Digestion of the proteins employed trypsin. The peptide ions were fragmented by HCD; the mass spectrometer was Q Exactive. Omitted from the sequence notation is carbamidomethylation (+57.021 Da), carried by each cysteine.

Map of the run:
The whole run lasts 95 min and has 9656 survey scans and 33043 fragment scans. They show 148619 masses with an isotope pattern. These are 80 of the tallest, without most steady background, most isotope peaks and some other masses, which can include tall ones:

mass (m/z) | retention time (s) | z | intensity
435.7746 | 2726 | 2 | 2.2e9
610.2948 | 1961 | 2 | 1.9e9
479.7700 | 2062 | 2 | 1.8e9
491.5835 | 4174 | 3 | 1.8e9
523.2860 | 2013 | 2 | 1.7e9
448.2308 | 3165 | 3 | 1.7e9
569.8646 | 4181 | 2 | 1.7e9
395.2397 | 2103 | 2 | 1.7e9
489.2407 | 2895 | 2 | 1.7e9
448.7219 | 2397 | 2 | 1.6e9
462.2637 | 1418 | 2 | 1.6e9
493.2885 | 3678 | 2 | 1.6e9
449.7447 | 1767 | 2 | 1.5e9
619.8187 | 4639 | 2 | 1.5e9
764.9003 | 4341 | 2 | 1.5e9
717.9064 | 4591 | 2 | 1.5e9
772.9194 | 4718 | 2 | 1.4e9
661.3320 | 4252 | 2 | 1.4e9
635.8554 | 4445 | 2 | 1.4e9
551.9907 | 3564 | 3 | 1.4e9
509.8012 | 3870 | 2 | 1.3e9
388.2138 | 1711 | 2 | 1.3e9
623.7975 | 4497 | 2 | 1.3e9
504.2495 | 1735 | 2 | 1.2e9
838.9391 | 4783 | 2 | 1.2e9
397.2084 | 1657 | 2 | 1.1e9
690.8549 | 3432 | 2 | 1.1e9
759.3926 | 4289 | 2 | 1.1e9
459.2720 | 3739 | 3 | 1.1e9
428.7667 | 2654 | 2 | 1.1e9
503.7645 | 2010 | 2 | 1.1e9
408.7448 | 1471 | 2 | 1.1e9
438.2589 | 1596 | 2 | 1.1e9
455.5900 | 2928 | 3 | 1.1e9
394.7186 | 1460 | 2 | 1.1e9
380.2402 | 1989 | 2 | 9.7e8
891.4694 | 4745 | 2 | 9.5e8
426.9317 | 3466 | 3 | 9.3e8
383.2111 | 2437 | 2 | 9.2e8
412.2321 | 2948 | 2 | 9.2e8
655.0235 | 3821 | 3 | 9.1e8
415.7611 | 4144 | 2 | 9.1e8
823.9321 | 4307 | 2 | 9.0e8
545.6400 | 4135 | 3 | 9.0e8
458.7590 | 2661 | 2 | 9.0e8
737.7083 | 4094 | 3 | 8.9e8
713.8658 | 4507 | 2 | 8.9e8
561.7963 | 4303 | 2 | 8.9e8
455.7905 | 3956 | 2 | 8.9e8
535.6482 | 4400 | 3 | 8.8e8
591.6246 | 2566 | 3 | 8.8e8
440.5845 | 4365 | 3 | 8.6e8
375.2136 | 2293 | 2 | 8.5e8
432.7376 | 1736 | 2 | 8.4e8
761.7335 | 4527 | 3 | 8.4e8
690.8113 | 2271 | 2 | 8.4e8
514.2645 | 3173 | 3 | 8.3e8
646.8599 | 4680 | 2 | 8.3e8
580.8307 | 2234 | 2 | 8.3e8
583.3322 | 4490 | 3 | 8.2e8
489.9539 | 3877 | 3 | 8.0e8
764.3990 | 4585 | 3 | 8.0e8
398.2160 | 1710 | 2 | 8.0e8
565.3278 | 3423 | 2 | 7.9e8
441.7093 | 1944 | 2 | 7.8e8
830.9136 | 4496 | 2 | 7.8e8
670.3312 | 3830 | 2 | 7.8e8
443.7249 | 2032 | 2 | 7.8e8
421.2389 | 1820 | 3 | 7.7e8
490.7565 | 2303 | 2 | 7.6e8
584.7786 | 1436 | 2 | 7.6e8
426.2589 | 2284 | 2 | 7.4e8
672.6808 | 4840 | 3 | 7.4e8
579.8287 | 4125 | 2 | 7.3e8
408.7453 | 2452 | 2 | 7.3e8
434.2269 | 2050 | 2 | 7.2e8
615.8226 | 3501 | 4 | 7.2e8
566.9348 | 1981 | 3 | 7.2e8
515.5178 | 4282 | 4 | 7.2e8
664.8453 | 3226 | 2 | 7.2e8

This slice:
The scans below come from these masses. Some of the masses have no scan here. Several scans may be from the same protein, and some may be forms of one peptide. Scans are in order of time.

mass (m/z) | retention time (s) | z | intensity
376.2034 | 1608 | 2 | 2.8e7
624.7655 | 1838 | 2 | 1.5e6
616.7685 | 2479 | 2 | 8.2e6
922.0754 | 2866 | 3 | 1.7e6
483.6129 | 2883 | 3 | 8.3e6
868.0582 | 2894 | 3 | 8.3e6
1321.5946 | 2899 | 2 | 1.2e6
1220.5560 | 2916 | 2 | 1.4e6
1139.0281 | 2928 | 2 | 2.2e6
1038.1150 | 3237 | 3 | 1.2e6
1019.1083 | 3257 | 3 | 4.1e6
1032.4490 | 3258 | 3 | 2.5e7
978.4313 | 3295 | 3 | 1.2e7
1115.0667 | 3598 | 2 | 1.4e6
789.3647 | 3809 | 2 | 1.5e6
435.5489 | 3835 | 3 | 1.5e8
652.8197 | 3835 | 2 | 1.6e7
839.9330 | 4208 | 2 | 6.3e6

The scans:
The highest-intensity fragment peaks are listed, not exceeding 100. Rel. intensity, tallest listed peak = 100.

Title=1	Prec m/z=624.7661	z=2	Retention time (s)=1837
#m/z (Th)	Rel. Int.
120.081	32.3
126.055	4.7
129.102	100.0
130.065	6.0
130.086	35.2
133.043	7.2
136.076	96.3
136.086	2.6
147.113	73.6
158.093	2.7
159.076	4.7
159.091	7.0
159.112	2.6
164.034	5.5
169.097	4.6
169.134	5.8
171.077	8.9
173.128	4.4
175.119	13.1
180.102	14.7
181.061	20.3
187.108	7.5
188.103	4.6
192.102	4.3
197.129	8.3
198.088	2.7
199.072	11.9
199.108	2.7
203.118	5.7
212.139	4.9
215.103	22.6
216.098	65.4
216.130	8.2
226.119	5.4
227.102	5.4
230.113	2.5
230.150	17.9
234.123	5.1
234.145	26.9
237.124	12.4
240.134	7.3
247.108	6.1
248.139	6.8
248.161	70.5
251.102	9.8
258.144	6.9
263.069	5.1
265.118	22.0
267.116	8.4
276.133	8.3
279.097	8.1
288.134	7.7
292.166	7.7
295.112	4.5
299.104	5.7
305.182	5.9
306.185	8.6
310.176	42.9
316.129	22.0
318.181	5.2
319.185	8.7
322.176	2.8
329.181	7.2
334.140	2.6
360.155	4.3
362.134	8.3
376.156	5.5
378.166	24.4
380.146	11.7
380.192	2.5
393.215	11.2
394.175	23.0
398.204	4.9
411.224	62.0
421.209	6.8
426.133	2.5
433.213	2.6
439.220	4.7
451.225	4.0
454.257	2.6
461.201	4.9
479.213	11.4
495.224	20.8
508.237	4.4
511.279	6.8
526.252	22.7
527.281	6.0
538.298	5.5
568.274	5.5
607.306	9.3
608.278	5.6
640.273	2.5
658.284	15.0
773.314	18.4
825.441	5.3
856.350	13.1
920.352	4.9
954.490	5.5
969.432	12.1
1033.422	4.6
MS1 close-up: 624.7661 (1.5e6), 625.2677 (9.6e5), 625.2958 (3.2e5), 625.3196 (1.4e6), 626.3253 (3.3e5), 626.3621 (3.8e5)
ID: SQLM[Oxidation]DYTCSK (confidence 99%)
Peak labels: 129.102 = y1-H2O, 130.086 = y1-NH3, 133.043 = immonium C(cam), 136.076 = immonium Y, 147.113 = y1, 188.103 = a2, 198.088 = b2-H2O, 199.072 = b2-NH3, 216.098 = b2, 234.145 = y2, 329.181 = b3, 362.134 = int DYT-H2O, 376.156 = int LM[Oxidation]D, 380.146 = int DYT, 394.175 = y3, 426.133 = int M[Oxidation]DY, 495.224 = y4, 640.273 = y5-H2O, 658.284 = y5, 773.314 = y6, 856.350 = y7-CH4SO, 920.352 = y7, 969.432 = y8-CH4SO, 1033.422 = y8

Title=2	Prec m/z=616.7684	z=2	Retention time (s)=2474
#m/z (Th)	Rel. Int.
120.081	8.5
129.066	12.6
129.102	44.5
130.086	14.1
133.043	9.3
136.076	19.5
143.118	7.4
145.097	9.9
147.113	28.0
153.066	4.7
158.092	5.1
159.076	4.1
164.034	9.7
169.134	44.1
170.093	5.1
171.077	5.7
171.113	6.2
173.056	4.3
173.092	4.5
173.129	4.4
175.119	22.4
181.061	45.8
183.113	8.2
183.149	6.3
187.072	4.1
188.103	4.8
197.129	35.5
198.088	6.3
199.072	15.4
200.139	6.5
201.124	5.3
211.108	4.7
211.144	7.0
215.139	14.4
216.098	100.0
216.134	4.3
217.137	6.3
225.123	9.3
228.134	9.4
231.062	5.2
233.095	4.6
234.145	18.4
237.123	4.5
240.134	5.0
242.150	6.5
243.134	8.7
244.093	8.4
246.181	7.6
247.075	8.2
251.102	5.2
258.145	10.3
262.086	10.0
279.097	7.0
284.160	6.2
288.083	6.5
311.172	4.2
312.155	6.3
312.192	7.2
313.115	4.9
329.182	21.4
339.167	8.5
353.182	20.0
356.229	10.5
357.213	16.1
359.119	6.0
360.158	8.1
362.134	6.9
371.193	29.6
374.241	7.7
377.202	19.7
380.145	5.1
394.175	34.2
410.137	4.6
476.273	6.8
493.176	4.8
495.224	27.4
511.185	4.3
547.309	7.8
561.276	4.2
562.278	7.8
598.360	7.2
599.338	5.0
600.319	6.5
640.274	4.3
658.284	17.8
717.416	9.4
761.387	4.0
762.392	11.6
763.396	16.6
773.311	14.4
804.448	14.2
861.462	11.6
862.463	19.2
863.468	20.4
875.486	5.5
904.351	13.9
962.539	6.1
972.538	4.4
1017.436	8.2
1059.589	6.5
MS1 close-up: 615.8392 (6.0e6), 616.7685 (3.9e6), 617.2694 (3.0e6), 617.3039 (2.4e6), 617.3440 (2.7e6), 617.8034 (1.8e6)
Compared with scan 1, the neutral mass is about 16.00 Da lighter. Shared peaks include scan 1's b2, b3, y1, y2, y3, y4, y5 and y6. Moved by the same mass: scan 1's y7 to 904.351, y8 to 1017.436.
ID: SQLMDYTCSK (confidence 99%)
Peak labels: 129.102 = y1-H2O, 130.086 = y1-NH3, 133.043 = immonium C(cam), 136.076 = immonium Y, 147.113 = y1, 188.103 = a2, 198.088 = b2-H2O, 199.072 = b2-NH3, 216.098 = b2, 216.134 = y2-H2O, 234.145 = y2, 311.172 = b3-H2O, 312.155 = b3-NH3, 329.182 = b3, 360.158 = int LMD, 362.134 = int DYT-H2O, 380.145 = int DYT, 394.175 = y3, 410.137 = int MDY, 495.224 = y4, 511.185 = int MDYT, 640.274 = y5-H2O, 658.284 = y5, 773.311 = y6, 904.351 = y7, 1017.436 = y8

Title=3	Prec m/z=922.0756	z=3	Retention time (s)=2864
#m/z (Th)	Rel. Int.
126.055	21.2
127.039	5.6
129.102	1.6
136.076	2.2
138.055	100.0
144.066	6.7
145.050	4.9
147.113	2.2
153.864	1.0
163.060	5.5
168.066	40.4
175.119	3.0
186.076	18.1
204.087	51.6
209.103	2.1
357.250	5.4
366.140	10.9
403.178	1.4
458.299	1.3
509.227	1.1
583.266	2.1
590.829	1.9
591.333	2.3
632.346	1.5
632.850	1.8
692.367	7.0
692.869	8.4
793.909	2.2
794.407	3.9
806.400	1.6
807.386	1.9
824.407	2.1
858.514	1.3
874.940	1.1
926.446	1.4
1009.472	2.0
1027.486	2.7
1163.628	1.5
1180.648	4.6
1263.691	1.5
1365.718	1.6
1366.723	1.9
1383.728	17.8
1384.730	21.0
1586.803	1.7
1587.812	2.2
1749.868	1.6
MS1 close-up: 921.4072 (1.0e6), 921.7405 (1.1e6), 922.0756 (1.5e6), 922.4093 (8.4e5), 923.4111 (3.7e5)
ID: HAN[Glycan:HexNAc3Hex6]WTLTPLK picked at isotope +2 (confidence 90%)
Peak labels: 129.102 = y1-H2O, 138.055 = HexNAc fragment oxonium, 144.066 = HexNAc fragment oxonium, 147.113 = y1, 168.066 = HexNAc-2H2O oxonium, 186.076 = HexNAc-H2O oxonium, 204.087 = HexNAc oxonium, 209.103 = b2, 357.250 = y3, 366.140 = HexHexNAc oxonium, 458.299 = y4, 509.227 = b4, 590.829 = Y0²⁺, 591.333 = Y0²⁺ 13C, 692.367 = Y1²⁺, 692.869 = Y1²⁺ 13C, 793.909 = Y2²⁺, 794.407 = Y2²⁺ 13C, 806.400 = b7-H2O, 807.386 = b7-NH3, 824.407 = b7, 858.514 = y7, 874.940 = Y3²⁺, 1180.648 = Y0, 1383.728 = Y1, 1384.730 = Y1 13C, 1586.803 = Y2, 1587.812 = Y2 13C

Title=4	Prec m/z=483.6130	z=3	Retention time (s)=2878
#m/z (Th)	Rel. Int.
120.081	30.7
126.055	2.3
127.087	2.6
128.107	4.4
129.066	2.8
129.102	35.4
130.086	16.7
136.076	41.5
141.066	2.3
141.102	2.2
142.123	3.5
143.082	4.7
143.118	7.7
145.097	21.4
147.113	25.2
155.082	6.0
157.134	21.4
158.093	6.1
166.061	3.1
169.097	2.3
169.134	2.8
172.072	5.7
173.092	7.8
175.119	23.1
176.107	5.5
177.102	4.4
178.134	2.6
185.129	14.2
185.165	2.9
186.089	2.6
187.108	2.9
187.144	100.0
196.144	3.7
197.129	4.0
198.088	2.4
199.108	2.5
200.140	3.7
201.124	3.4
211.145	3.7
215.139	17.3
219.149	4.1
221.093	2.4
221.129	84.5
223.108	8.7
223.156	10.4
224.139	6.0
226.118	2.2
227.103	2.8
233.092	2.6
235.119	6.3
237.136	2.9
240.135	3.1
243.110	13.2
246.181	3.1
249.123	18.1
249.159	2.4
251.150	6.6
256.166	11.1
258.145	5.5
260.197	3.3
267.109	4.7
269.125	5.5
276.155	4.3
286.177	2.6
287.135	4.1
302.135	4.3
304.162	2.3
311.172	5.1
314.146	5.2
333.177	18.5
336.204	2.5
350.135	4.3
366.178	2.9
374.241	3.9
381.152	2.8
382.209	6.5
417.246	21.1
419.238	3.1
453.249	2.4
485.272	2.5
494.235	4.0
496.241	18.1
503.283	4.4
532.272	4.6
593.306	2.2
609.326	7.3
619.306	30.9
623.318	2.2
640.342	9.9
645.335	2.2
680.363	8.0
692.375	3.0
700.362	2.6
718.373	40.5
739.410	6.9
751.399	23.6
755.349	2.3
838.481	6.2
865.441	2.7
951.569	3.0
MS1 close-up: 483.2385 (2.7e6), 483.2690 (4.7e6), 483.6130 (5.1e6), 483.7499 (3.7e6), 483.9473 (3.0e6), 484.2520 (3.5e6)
ID: LAAGNALVVHENLK (confidence 90%)
Peak labels: 129.102 = y1-H2O, 130.086 = y1-NH3, 147.113 = y1, 157.134 = a2, 185.129 = b2, 256.166 = b3, 260.197 = y2, 374.241 = y3, 485.272 = y4-H2O, 503.283 = y4, 623.318 = y5-NH3, 640.342 = y5, 739.410 = y6, 838.481 = y7, 951.569 = y8

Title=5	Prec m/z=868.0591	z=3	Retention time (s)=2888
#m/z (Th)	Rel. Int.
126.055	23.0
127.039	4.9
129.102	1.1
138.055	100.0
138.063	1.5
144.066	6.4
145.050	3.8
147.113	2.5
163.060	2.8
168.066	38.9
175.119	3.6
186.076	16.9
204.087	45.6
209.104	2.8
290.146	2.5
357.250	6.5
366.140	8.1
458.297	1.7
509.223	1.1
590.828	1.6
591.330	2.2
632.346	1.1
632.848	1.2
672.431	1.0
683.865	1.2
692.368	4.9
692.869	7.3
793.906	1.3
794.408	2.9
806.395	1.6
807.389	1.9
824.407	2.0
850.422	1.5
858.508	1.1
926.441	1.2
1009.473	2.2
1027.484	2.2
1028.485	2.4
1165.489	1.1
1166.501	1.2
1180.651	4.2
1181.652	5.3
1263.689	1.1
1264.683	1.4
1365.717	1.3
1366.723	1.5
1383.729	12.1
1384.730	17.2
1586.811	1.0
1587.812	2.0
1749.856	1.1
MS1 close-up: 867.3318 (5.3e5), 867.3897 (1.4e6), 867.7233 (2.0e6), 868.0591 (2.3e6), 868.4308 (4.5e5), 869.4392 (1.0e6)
ID: HAN[Glycan:HexNAc3Hex5]WTLTPLK picked at isotope +2 (confidence 90%)
Peak labels: 129.102 = y1-H2O, 138.055 = HexNAc fragment oxonium, 144.066 = HexNAc fragment oxonium, 147.113 = y1, 168.066 = HexNAc-2H2O oxonium, 186.076 = HexNAc-H2O oxonium, 204.087 = HexNAc oxonium, 209.104 = b2, 357.250 = y3, 366.140 = HexHexNAc oxonium, 458.297 = y4, 509.223 = b4, 590.828 = Y0²⁺, 591.330 = Y0²⁺ 13C, 672.431 = y6, 692.368 = Y1²⁺, 692.869 = Y1²⁺ 13C, 793.906 = Y2²⁺, 794.408 = Y2²⁺ 13C, 806.395 = b7-H2O, 824.407 = b7, 858.508 = y7, 1180.651 = Y0, 1181.652 = Y0 13C, 1383.729 = Y1, 1384.730 = Y1 13C, 1586.811 = Y2, 1587.812 = Y2 13C

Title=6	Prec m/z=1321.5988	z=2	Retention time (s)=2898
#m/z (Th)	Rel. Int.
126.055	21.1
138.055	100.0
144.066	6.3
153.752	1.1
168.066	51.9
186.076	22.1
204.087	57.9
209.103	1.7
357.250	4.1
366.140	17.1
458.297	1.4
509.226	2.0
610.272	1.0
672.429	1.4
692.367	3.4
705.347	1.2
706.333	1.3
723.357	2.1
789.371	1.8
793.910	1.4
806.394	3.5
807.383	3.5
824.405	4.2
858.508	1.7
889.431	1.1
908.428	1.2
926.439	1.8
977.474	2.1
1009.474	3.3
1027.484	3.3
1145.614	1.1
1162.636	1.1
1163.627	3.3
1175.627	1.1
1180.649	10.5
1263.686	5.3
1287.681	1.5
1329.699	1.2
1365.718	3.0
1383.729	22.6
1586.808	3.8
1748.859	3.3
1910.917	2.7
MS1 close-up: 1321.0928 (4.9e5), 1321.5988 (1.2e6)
ID: HAN[Glycan:HexNAc4Hex4]WTLTPLK picked at isotope +1 (confidence 90%)
Peak labels: 138.055 = HexNAc fragment oxonium, 144.066 = HexNAc fragment oxonium, 168.066 = HexNAc-2H2O oxonium, 186.076 = HexNAc-H2O oxonium, 204.087 = HexNAc oxonium, 209.103 = b2, 357.250 = y3, 366.140 = HexHexNAc oxonium, 458.297 = y4, 509.226 = b4, 610.272 = b5, 672.429 = y6, 692.367 = Y1²⁺, 705.347 = b6-H2O, 706.333 = b6-NH3, 723.357 = b6, 793.910 = Y2²⁺, 806.394 = b7-H2O, 807.383 = b7-NH3, 824.405 = b7, 858.508 = y7, 1180.649 = Y0, 1383.729 = Y1, 1586.808 = Y2, 1748.859 = Y3, 1910.917 = Y4

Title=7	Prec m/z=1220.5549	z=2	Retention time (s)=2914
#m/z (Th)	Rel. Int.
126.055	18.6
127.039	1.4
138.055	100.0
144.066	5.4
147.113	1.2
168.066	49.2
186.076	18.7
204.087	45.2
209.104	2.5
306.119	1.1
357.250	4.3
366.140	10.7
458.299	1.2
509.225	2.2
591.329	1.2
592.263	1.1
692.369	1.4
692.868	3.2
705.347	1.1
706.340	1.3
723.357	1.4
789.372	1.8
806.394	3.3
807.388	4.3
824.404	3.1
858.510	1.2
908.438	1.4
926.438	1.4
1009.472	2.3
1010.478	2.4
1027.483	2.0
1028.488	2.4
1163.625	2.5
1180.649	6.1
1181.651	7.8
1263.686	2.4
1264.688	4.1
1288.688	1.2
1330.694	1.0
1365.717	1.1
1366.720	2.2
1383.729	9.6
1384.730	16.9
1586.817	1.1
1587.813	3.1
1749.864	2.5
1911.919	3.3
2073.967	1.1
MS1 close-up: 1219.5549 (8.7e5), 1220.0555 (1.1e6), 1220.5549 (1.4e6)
ID: HAN[Glycan:HexNAc3Hex4]WTLTPLK picked at isotope +2 (confidence 90%)
Peak labels: 138.055 = HexNAc fragment oxonium, 144.066 = HexNAc fragment oxonium, 147.113 = y1, 168.066 = HexNAc-2H2O oxonium, 186.076 = HexNAc-H2O oxonium, 204.087 = HexNAc oxonium, 209.104 = b2, 306.119 = b3-NH3, 357.250 = y3, 366.140 = HexHexNAc oxonium, 458.299 = y4, 509.225 = b4, 592.263 = b5-H2O, 692.369 = Y1²⁺, 692.868 = Y1²⁺ 13C, 705.347 = b6-H2O, 723.357 = b6, 806.394 = b7-H2O, 824.404 = b7, 858.510 = y7, 1180.649 = Y0, 1181.651 = Y0 13C, 1383.729 = Y1, 1384.730 = Y1 13C, 1586.817 = Y2, 1587.813 = Y2 13C

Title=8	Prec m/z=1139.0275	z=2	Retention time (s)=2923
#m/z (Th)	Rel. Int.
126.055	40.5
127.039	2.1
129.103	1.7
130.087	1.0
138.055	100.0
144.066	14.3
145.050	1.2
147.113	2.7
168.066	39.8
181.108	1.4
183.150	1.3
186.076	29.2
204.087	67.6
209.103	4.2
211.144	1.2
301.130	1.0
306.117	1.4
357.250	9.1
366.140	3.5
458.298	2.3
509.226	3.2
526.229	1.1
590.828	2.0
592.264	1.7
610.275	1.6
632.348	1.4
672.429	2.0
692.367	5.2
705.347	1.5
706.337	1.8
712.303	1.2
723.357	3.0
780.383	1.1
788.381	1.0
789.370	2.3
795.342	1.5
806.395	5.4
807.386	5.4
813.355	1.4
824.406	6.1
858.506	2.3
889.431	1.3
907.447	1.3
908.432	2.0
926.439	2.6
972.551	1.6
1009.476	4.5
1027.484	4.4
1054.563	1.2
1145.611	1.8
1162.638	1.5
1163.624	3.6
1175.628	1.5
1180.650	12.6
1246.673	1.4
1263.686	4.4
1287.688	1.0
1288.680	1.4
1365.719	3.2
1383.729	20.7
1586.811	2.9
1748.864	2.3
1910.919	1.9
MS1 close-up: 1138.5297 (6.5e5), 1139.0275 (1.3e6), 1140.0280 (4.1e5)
ID: HAN[Glycan:HexNAc3Hex3]WTLTPLK picked at isotope +1 (confidence 90%)
Peak labels: 129.103 = y1-H2O, 130.087 = y1-NH3, 138.055 = HexNAc fragment oxonium, 144.066 = HexNAc fragment oxonium, 147.113 = y1, 168.066 = HexNAc-2H2O oxonium, 181.108 = a2, 183.150 = int PL-CO, 186.076 = HexNAc-H2O oxonium, 204.087 = HexNAc oxonium, 209.103 = b2, 211.144 = int PL, 301.130 = int NW, 306.117 = b3-NH3, 357.250 = y3, 366.140 = HexHexNAc oxonium, 458.298 = y4, 509.226 = b4, 590.828 = Y0²⁺, 592.264 = b5-H2O, 610.275 = b5, 672.429 = y6, 692.367 = Y1²⁺, 705.347 = b6-H2O, 706.337 = b6-NH3, 723.357 = b6, 806.395 = b7-H2O, 807.386 = b7-NH3, 824.406 = b7, 858.506 = y7, 972.551 = y8, 1180.650 = Y0, 1383.729 = Y1, 1586.811 = Y2, 1748.864 = Y3, 1910.919 = Y4

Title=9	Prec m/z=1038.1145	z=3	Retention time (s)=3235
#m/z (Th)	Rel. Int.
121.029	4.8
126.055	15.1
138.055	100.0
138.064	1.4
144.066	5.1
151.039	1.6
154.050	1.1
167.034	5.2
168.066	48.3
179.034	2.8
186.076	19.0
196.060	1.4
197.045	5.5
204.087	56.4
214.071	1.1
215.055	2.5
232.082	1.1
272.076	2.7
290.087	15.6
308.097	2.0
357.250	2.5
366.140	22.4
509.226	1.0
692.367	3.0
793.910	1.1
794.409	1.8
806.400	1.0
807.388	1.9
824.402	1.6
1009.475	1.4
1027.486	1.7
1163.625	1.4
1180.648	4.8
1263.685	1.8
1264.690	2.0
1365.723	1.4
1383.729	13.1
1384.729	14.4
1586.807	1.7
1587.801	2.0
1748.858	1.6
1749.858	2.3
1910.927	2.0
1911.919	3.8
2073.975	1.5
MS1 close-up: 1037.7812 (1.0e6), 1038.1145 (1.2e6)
ID: HAN[Glycan:HexNAc4Hex5NeuGc1]WTLTPLK picked at isotope +2 (confidence 90%)
Peak labels: 138.055 = HexNAc fragment oxonium, 144.066 = HexNAc fragment oxonium, 168.066 = HexNAc-2H2O oxonium, 186.076 = HexNAc-H2O oxonium, 204.087 = HexNAc oxonium, 290.087 = NeuGc-H2O oxonium, 308.097 = NeuGc oxonium, 357.250 = y3, 366.140 = HexHexNAc oxonium, 509.226 = b4, 692.367 = Y1²⁺, 793.910 = Y2²⁺, 794.409 = Y2²⁺ 13C, 806.400 = b7-H2O, 807.388 = b7-NH3, 824.402 = b7, 1180.648 = Y0, 1383.729 = Y1, 1384.729 = Y1 13C, 1586.807 = Y2, 1587.801 = Y2 13C, 1748.858 = Y3, 1749.858 = Y3 13C, 1910.927 = Y4, 1911.919 = Y4 13C

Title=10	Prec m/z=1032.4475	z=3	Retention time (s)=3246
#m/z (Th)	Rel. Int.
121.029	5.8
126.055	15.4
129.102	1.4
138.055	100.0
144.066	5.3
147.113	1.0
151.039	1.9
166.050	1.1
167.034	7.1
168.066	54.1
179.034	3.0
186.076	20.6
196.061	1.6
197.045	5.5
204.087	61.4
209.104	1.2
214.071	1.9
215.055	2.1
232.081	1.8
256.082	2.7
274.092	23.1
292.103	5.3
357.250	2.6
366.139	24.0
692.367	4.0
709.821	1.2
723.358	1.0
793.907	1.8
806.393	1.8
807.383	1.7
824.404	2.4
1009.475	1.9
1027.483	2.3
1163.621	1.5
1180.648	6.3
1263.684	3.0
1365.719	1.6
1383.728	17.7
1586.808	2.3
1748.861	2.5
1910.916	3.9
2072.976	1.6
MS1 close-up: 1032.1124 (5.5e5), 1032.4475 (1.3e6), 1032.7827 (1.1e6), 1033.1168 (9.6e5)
ID: HAN[Glycan:HexNAc4Hex5NeuAc1]WTLTPLK picked at isotope +1 (confidence 90%)
Peak labels: 129.102 = y1-H2O, 138.055 = HexNAc fragment oxonium, 144.066 = HexNAc fragment oxonium, 147.113 = y1, 168.066 = HexNAc-2H2O oxonium, 186.076 = HexNAc-H2O oxonium, 204.087 = HexNAc oxonium, 209.104 = b2, 274.092 = NeuAc-H2O oxonium, 292.103 = NeuAc oxonium, 357.250 = y3, 366.139 = HexHexNAc oxonium, 692.367 = Y1²⁺, 723.358 = b6, 793.907 = Y2²⁺, 806.393 = b7-H2O, 807.383 = b7-NH3, 824.404 = b7, 1180.648 = Y0, 1383.728 = Y1, 1586.808 = Y2, 1748.861 = Y3, 1910.916 = Y4, 2072.976 = Y5

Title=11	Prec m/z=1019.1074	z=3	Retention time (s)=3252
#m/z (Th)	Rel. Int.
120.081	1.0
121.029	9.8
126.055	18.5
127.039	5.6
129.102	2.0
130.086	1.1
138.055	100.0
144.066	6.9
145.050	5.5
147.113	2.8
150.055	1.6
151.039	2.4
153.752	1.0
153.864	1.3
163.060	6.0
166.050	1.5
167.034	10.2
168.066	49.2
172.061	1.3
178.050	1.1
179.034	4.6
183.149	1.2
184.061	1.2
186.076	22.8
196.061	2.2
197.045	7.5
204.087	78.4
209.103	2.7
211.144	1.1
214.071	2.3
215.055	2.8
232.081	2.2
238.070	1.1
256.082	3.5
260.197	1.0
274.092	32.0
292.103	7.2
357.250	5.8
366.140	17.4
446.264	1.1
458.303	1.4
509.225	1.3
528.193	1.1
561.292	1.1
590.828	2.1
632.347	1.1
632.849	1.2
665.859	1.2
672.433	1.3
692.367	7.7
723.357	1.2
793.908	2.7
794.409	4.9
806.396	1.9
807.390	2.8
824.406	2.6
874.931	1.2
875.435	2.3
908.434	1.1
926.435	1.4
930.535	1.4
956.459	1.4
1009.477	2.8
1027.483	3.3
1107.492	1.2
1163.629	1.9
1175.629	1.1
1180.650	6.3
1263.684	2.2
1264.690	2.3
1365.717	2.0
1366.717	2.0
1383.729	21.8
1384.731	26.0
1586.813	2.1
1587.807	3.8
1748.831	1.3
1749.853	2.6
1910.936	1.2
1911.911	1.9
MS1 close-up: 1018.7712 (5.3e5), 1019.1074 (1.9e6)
ID: HAN[Glycan:HexNAc3Hex6NeuAc1]WTLTPLK picked at isotope +2 (confidence 90%)
Peak labels: 129.102 = y1-H2O, 130.086 = y1-NH3, 138.055 = HexNAc fragment oxonium, 144.066 = HexNAc fragment oxonium, 147.113 = y1, 168.066 = HexNAc-2H2O oxonium, 183.149 = int PL-CO, 186.076 = HexNAc-H2O oxonium, 204.087 = HexNAc oxonium, 209.103 = b2, 211.144 = int PL, 260.197 = y2, 274.092 = NeuAc-H2O oxonium, 292.103 = NeuAc oxonium, 357.250 = y3, 366.140 = HexHexNAc oxonium, 458.303 = y4, 509.225 = b4, 528.193 = Hex2HexNAc oxonium, 590.828 = Y0²⁺, 672.433 = y6, 692.367 = Y1²⁺, 723.357 = b6, 793.908 = Y2²⁺, 794.409 = Y2²⁺ 13C, 806.396 = b7-H2O, 824.406 = b7, 874.931 = Y3²⁺, 875.435 = Y3²⁺ 13C, 1180.650 = Y0, 1383.729 = Y1, 1384.731 = Y1 13C, 1586.813 = Y2, 1587.807 = Y2 13C

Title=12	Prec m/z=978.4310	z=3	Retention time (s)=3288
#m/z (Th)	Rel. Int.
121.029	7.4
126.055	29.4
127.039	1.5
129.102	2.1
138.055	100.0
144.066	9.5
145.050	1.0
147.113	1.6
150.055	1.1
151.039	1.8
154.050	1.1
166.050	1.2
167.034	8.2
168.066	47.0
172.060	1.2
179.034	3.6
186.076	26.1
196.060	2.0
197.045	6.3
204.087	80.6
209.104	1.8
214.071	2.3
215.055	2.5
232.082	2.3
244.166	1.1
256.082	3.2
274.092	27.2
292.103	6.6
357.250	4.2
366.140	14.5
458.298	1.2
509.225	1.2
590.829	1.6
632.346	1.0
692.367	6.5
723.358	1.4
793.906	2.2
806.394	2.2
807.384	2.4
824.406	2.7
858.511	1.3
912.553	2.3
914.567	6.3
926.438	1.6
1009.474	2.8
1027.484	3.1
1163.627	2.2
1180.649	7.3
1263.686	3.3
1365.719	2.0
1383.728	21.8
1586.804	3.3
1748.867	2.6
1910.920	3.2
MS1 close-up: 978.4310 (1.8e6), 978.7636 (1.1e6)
ID: HAN[Glycan:HexNAc4Hex4NeuAc1]WTLTPLK picked at isotope +1 (confidence 90%)
Peak labels: 129.102 = y1-H2O, 138.055 = HexNAc fragment oxonium, 144.066 = HexNAc fragment oxonium, 147.113 = y1, 168.066 = HexNAc-2H2O oxonium, 186.076 = HexNAc-H2O oxonium, 204.087 = HexNAc oxonium, 209.104 = b2, 274.092 = NeuAc-H2O oxonium, 292.103 = NeuAc oxonium, 357.250 = y3, 366.140 = HexHexNAc oxonium, 458.298 = y4, 509.225 = b4, 590.829 = Y0²⁺, 692.367 = Y1²⁺, 723.358 = b6, 793.906 = Y2²⁺, 806.394 = b7-H2O, 807.384 = b7-NH3, 824.406 = b7, 858.511 = y7, 1180.649 = Y0, 1383.728 = Y1, 1586.804 = Y2, 1748.867 = Y3, 1910.920 = Y4

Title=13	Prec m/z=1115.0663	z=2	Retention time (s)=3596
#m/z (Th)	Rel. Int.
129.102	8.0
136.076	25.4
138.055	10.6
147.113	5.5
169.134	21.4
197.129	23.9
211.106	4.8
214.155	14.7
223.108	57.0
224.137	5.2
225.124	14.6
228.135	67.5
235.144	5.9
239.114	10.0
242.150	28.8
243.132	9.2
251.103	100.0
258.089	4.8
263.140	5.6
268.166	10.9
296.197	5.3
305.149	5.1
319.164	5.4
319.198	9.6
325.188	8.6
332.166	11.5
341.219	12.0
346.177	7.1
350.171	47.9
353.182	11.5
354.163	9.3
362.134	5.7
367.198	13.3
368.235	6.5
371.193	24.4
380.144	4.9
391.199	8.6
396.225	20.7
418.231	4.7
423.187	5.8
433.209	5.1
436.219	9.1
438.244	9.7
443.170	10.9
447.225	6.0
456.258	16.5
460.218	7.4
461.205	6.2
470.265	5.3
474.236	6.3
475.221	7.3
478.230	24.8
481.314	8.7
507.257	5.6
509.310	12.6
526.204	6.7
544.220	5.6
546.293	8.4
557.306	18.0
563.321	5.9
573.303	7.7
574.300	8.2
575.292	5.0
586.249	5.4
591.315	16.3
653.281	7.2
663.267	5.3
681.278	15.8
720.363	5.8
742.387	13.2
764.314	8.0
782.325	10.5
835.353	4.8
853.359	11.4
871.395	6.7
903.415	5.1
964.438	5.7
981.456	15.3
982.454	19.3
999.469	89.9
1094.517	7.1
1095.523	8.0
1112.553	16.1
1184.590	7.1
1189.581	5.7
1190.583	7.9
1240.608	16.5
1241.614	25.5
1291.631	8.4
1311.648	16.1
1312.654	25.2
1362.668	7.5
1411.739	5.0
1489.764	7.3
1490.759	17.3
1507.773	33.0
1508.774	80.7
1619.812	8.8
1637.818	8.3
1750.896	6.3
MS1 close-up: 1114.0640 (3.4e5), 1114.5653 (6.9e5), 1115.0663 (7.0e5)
ID: SYVQLEPVAGALPCGQTHTAK picked at isotope +2 (confidence 99%)
Peak labels: 129.102 = y1-H2O, 136.076 = immonium Y, 147.113 = y1, 169.134 = int PV-CO, 197.129 = int PV, 214.155 = int QL-CO, 223.108 = a2, 225.124 = int LE-H2O, 228.135 = int VQ, 235.144 = int YV-CO, 239.114 = int TH, 242.150 = int QL, 243.132 = int LE, 251.103 = b2, 258.089 = int PC, 263.140 = int YV, 268.166 = int PVA, 319.198 = y3, 325.188 = int PVAG, 341.219 = int VQL, 350.171 = b3, 353.182 = int QLE-H2O, 371.193 = int QLE, 391.199 = int YVQ, 396.225 = int PVAGA, 438.244 = y4-H2O, 443.170 = int PCGQ, 456.258 = y4, 460.218 = b4-H2O, 461.205 = b4-NH3, 470.265 = int VQLE, 478.230 = b4, 509.310 = int PVAGAL, 544.220 = int PCGQT, 557.306 = y5, 563.321 = a5, 573.303 = b5-H2O, 591.315 = b5, 681.278 = int PCGQTH, 720.363 = b6, 742.387 = y7, 981.456 = y9-H2O, 982.454 = y9-H2O 13C, 999.469 = y9, 1095.523 = y10-NH3, 1112.553 = y10, 1240.608 = y12, 1241.614 = y12 13C, 1311.648 = y13, 1312.654 = y13 13C, 1489.764 = y15-H2O, 1490.759 = y15-H2O 13C, 1507.773 = y15, 1508.774 = y15 13C

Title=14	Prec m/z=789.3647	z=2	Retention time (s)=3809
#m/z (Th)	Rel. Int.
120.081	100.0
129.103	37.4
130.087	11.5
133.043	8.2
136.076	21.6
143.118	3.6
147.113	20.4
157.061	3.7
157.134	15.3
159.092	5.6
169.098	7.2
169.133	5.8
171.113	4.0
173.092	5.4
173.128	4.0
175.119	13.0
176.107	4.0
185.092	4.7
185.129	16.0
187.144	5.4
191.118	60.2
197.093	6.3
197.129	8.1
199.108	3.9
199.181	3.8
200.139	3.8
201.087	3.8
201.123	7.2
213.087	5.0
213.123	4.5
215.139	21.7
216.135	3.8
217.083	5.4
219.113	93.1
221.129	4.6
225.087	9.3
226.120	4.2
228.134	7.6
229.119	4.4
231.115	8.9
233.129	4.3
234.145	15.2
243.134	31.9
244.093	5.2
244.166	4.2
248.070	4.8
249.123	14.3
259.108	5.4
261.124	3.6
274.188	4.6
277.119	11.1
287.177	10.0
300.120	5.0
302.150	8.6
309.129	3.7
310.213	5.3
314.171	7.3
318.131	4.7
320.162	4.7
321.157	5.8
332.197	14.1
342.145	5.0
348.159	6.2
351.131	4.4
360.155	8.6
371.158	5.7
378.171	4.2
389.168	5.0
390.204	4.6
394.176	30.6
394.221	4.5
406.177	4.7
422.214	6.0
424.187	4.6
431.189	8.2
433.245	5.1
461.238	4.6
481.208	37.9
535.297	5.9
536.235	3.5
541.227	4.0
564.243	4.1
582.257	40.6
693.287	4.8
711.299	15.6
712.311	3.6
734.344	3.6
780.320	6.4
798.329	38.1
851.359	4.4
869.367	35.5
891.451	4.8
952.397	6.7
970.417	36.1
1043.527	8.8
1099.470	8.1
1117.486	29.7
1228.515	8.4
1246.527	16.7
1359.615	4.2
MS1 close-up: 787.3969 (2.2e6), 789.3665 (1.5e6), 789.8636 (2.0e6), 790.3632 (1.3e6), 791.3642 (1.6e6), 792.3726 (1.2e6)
ID: FAIEFTASETSCSK (confidence 99%)
Peak labels: 120.081 = immonium F, 129.103 = y1-H2O, 130.087 = y1-NH3, 133.043 = immonium C(cam), 147.113 = y1, 157.134 = int AI-CO, 173.092 = int TA, 185.129 = int AI, 191.118 = a2, 215.139 = int IE-CO, 216.135 = y2-H2O, 217.083 = int SE, 219.113 = b2, 221.129 = int FT-CO, 231.115 = int FT-H2O, 234.145 = y2, 243.134 = int IE, 248.070 = int SC, 249.123 = int FT, 259.108 = int EF-H2O, 277.119 = int EF, 300.120 = int SET-H2O, 302.150 = int FTA-H2O, 314.171 = int AIE, 318.131 = int SET, 320.162 = int FTA, 332.197 = b3, 389.168 = int TASE, 390.204 = int IEF, 394.176 = y3, 433.245 = a4, 461.238 = b4, 481.208 = y4, 564.243 = y5-H2O, 582.257 = y5, 693.287 = y6-H2O, 711.299 = y6, 780.320 = y7-H2O, 798.329 = y7, 851.359 = y8-H2O, 869.367 = y8, 952.397 = y9-H2O, 970.417 = y9, 1099.470 = y10-H2O, 1117.486 = y10, 1228.515 = y11-H2O, 1246.527 = y11, 1359.615 = y12

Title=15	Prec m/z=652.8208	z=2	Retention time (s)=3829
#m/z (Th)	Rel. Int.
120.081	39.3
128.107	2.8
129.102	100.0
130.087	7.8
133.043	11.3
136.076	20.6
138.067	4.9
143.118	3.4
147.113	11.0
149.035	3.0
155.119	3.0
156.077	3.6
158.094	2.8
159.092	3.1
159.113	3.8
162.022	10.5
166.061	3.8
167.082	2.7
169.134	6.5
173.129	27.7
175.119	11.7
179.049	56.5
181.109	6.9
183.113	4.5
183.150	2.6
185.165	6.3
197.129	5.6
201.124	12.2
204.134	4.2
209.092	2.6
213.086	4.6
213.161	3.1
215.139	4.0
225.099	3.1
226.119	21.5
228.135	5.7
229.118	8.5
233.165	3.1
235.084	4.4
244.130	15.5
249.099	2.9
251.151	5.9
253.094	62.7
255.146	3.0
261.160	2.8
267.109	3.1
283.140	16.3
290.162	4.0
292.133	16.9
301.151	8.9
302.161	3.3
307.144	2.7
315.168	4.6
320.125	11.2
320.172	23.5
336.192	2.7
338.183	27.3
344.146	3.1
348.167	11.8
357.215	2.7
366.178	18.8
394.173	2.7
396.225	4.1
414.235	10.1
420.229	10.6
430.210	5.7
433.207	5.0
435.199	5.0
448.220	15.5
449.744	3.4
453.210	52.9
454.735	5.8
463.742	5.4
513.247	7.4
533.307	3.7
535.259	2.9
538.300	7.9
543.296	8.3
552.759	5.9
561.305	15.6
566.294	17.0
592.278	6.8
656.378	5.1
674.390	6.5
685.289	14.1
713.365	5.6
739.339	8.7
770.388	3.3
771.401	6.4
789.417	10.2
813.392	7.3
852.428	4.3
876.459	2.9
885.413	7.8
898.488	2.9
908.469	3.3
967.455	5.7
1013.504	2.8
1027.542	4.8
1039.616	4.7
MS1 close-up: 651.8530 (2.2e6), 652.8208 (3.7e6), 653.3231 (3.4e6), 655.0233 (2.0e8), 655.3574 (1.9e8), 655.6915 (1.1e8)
ID: SLHDIFGDKIC (confidence 99%)
Peak labels: 120.081 = immonium F, 133.043 = immonium C(cam), 173.129 = a2, 179.049 = y1, 183.113 = b2-H2O, 201.124 = b2, 292.133 = y2, 301.151 = int GDK, 320.125 = int FGD, 320.172 = b3-H2O, 338.183 = b3, 357.215 = int DKI, 366.178 = int LHD, 414.235 = int GDKI, 420.229 = y3, 433.207 = int DIFG, 435.199 = b4-H2O, 448.220 = int FGDK, 453.210 = b4, 513.247 = int HDIF, 535.259 = y4, 538.300 = a5, 552.759 = y9²⁺, 566.294 = b5, 592.278 = y5, 713.365 = b6, 739.339 = y6, 770.388 = b7, 852.428 = y7, 885.413 = b8, 967.455 = y8, 1013.504 = b9

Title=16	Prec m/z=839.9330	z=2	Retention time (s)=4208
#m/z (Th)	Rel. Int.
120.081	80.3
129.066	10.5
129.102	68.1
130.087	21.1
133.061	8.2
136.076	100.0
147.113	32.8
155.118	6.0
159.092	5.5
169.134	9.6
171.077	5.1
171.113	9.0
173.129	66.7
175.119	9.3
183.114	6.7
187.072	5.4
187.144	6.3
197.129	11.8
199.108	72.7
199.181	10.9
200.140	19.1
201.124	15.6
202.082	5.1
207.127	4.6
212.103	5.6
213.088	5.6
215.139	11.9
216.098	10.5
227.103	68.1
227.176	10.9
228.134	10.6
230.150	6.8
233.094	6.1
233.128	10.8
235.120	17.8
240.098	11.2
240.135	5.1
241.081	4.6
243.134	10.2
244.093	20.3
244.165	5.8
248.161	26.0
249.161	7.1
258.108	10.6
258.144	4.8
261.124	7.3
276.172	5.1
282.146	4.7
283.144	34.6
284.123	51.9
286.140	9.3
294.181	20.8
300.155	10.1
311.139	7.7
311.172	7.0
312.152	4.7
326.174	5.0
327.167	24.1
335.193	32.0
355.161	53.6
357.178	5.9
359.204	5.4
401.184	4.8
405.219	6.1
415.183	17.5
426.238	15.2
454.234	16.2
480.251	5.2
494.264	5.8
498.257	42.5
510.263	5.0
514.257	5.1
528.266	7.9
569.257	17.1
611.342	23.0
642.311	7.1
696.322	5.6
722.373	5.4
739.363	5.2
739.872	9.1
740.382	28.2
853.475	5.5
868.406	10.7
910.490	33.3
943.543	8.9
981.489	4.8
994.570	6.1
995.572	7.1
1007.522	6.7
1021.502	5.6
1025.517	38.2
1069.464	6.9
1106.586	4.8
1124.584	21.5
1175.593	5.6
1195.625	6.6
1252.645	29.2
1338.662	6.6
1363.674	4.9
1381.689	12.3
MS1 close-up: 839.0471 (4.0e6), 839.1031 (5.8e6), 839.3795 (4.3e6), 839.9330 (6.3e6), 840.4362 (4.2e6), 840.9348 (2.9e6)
ID: SLPEGAVN[Deamidated]GIEIYSTK (confidence 99%)
Peak labels: 129.102 = y1-H2O, 130.087 = y1-NH3, 136.076 = immonium Y, 147.113 = y1, 173.129 = a2, 183.114 = b2-H2O, 201.124 = b2, 228.134 = int GAV, 230.150 = y2-H2O, 240.098 = int EGA-H2O, 248.161 = y2, 258.108 = int EGA, 282.146 = int GIE-H2O, 284.123 = int PEG, 286.140 = int AVN[Deamidated], 300.155 = int GIE, 335.193 = y3, 355.161 = int PEGA, 357.178 = int EGAV, 415.183 = int N[Deamidated]GIE, 454.234 = int PEGAV, 480.251 = y4-H2O, 498.257 = y4, 569.257 = int PEGAVN[Deamidated], 611.342 = y5, 722.373 = y6-H2O, 739.872 = y14²⁺, 740.382 = y6, 853.475 = y7, 910.490 = y8, 1025.517 = y9, 1124.584 = y10, 1195.625 = y11, 1252.645 = y12, 1363.674 = y13-H2O, 1381.689 = y13

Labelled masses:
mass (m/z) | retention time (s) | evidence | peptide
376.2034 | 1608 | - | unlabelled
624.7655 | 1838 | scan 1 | SQLM[Oxidation]DYTCSK
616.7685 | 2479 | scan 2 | SQLMDYTCSK
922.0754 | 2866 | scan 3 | HAN[Glycan:HexNAc3Hex6]WTLTPLK picked at isotope +2
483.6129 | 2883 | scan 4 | LAAGNALVVHENLK
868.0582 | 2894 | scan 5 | HAN[Glycan:HexNAc3Hex5]WTLTPLK picked at isotope +2
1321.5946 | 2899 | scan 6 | HAN[Glycan:HexNAc4Hex4]WTLTPLK picked at isotope +1
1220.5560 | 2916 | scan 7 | HAN[Glycan:HexNAc3Hex4]WTLTPLK picked at isotope +2
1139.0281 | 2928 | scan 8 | HAN[Glycan:HexNAc3Hex3]WTLTPLK picked at isotope +1
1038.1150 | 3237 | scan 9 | HAN[Glycan:HexNAc4Hex5NeuGc1]WTLTPLK picked at isotope +2
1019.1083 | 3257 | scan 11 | HAN[Glycan:HexNAc3Hex6NeuAc1]WTLTPLK picked at isotope +2
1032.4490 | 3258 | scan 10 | HAN[Glycan:HexNAc4Hex5NeuAc1]WTLTPLK picked at isotope +1
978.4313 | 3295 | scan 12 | HAN[Glycan:HexNAc4Hex4NeuAc1]WTLTPLK picked at isotope +1
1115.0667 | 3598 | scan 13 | SYVQLEPVAGALPCGQTHTAK picked at isotope +2
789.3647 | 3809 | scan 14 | FAIEFTASETSCSK
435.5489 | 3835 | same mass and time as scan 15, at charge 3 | SLHDIFGDKIC
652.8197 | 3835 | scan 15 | SLHDIFGDKIC
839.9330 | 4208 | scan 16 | SLPEGAVN[Deamidated]GIEIYSTK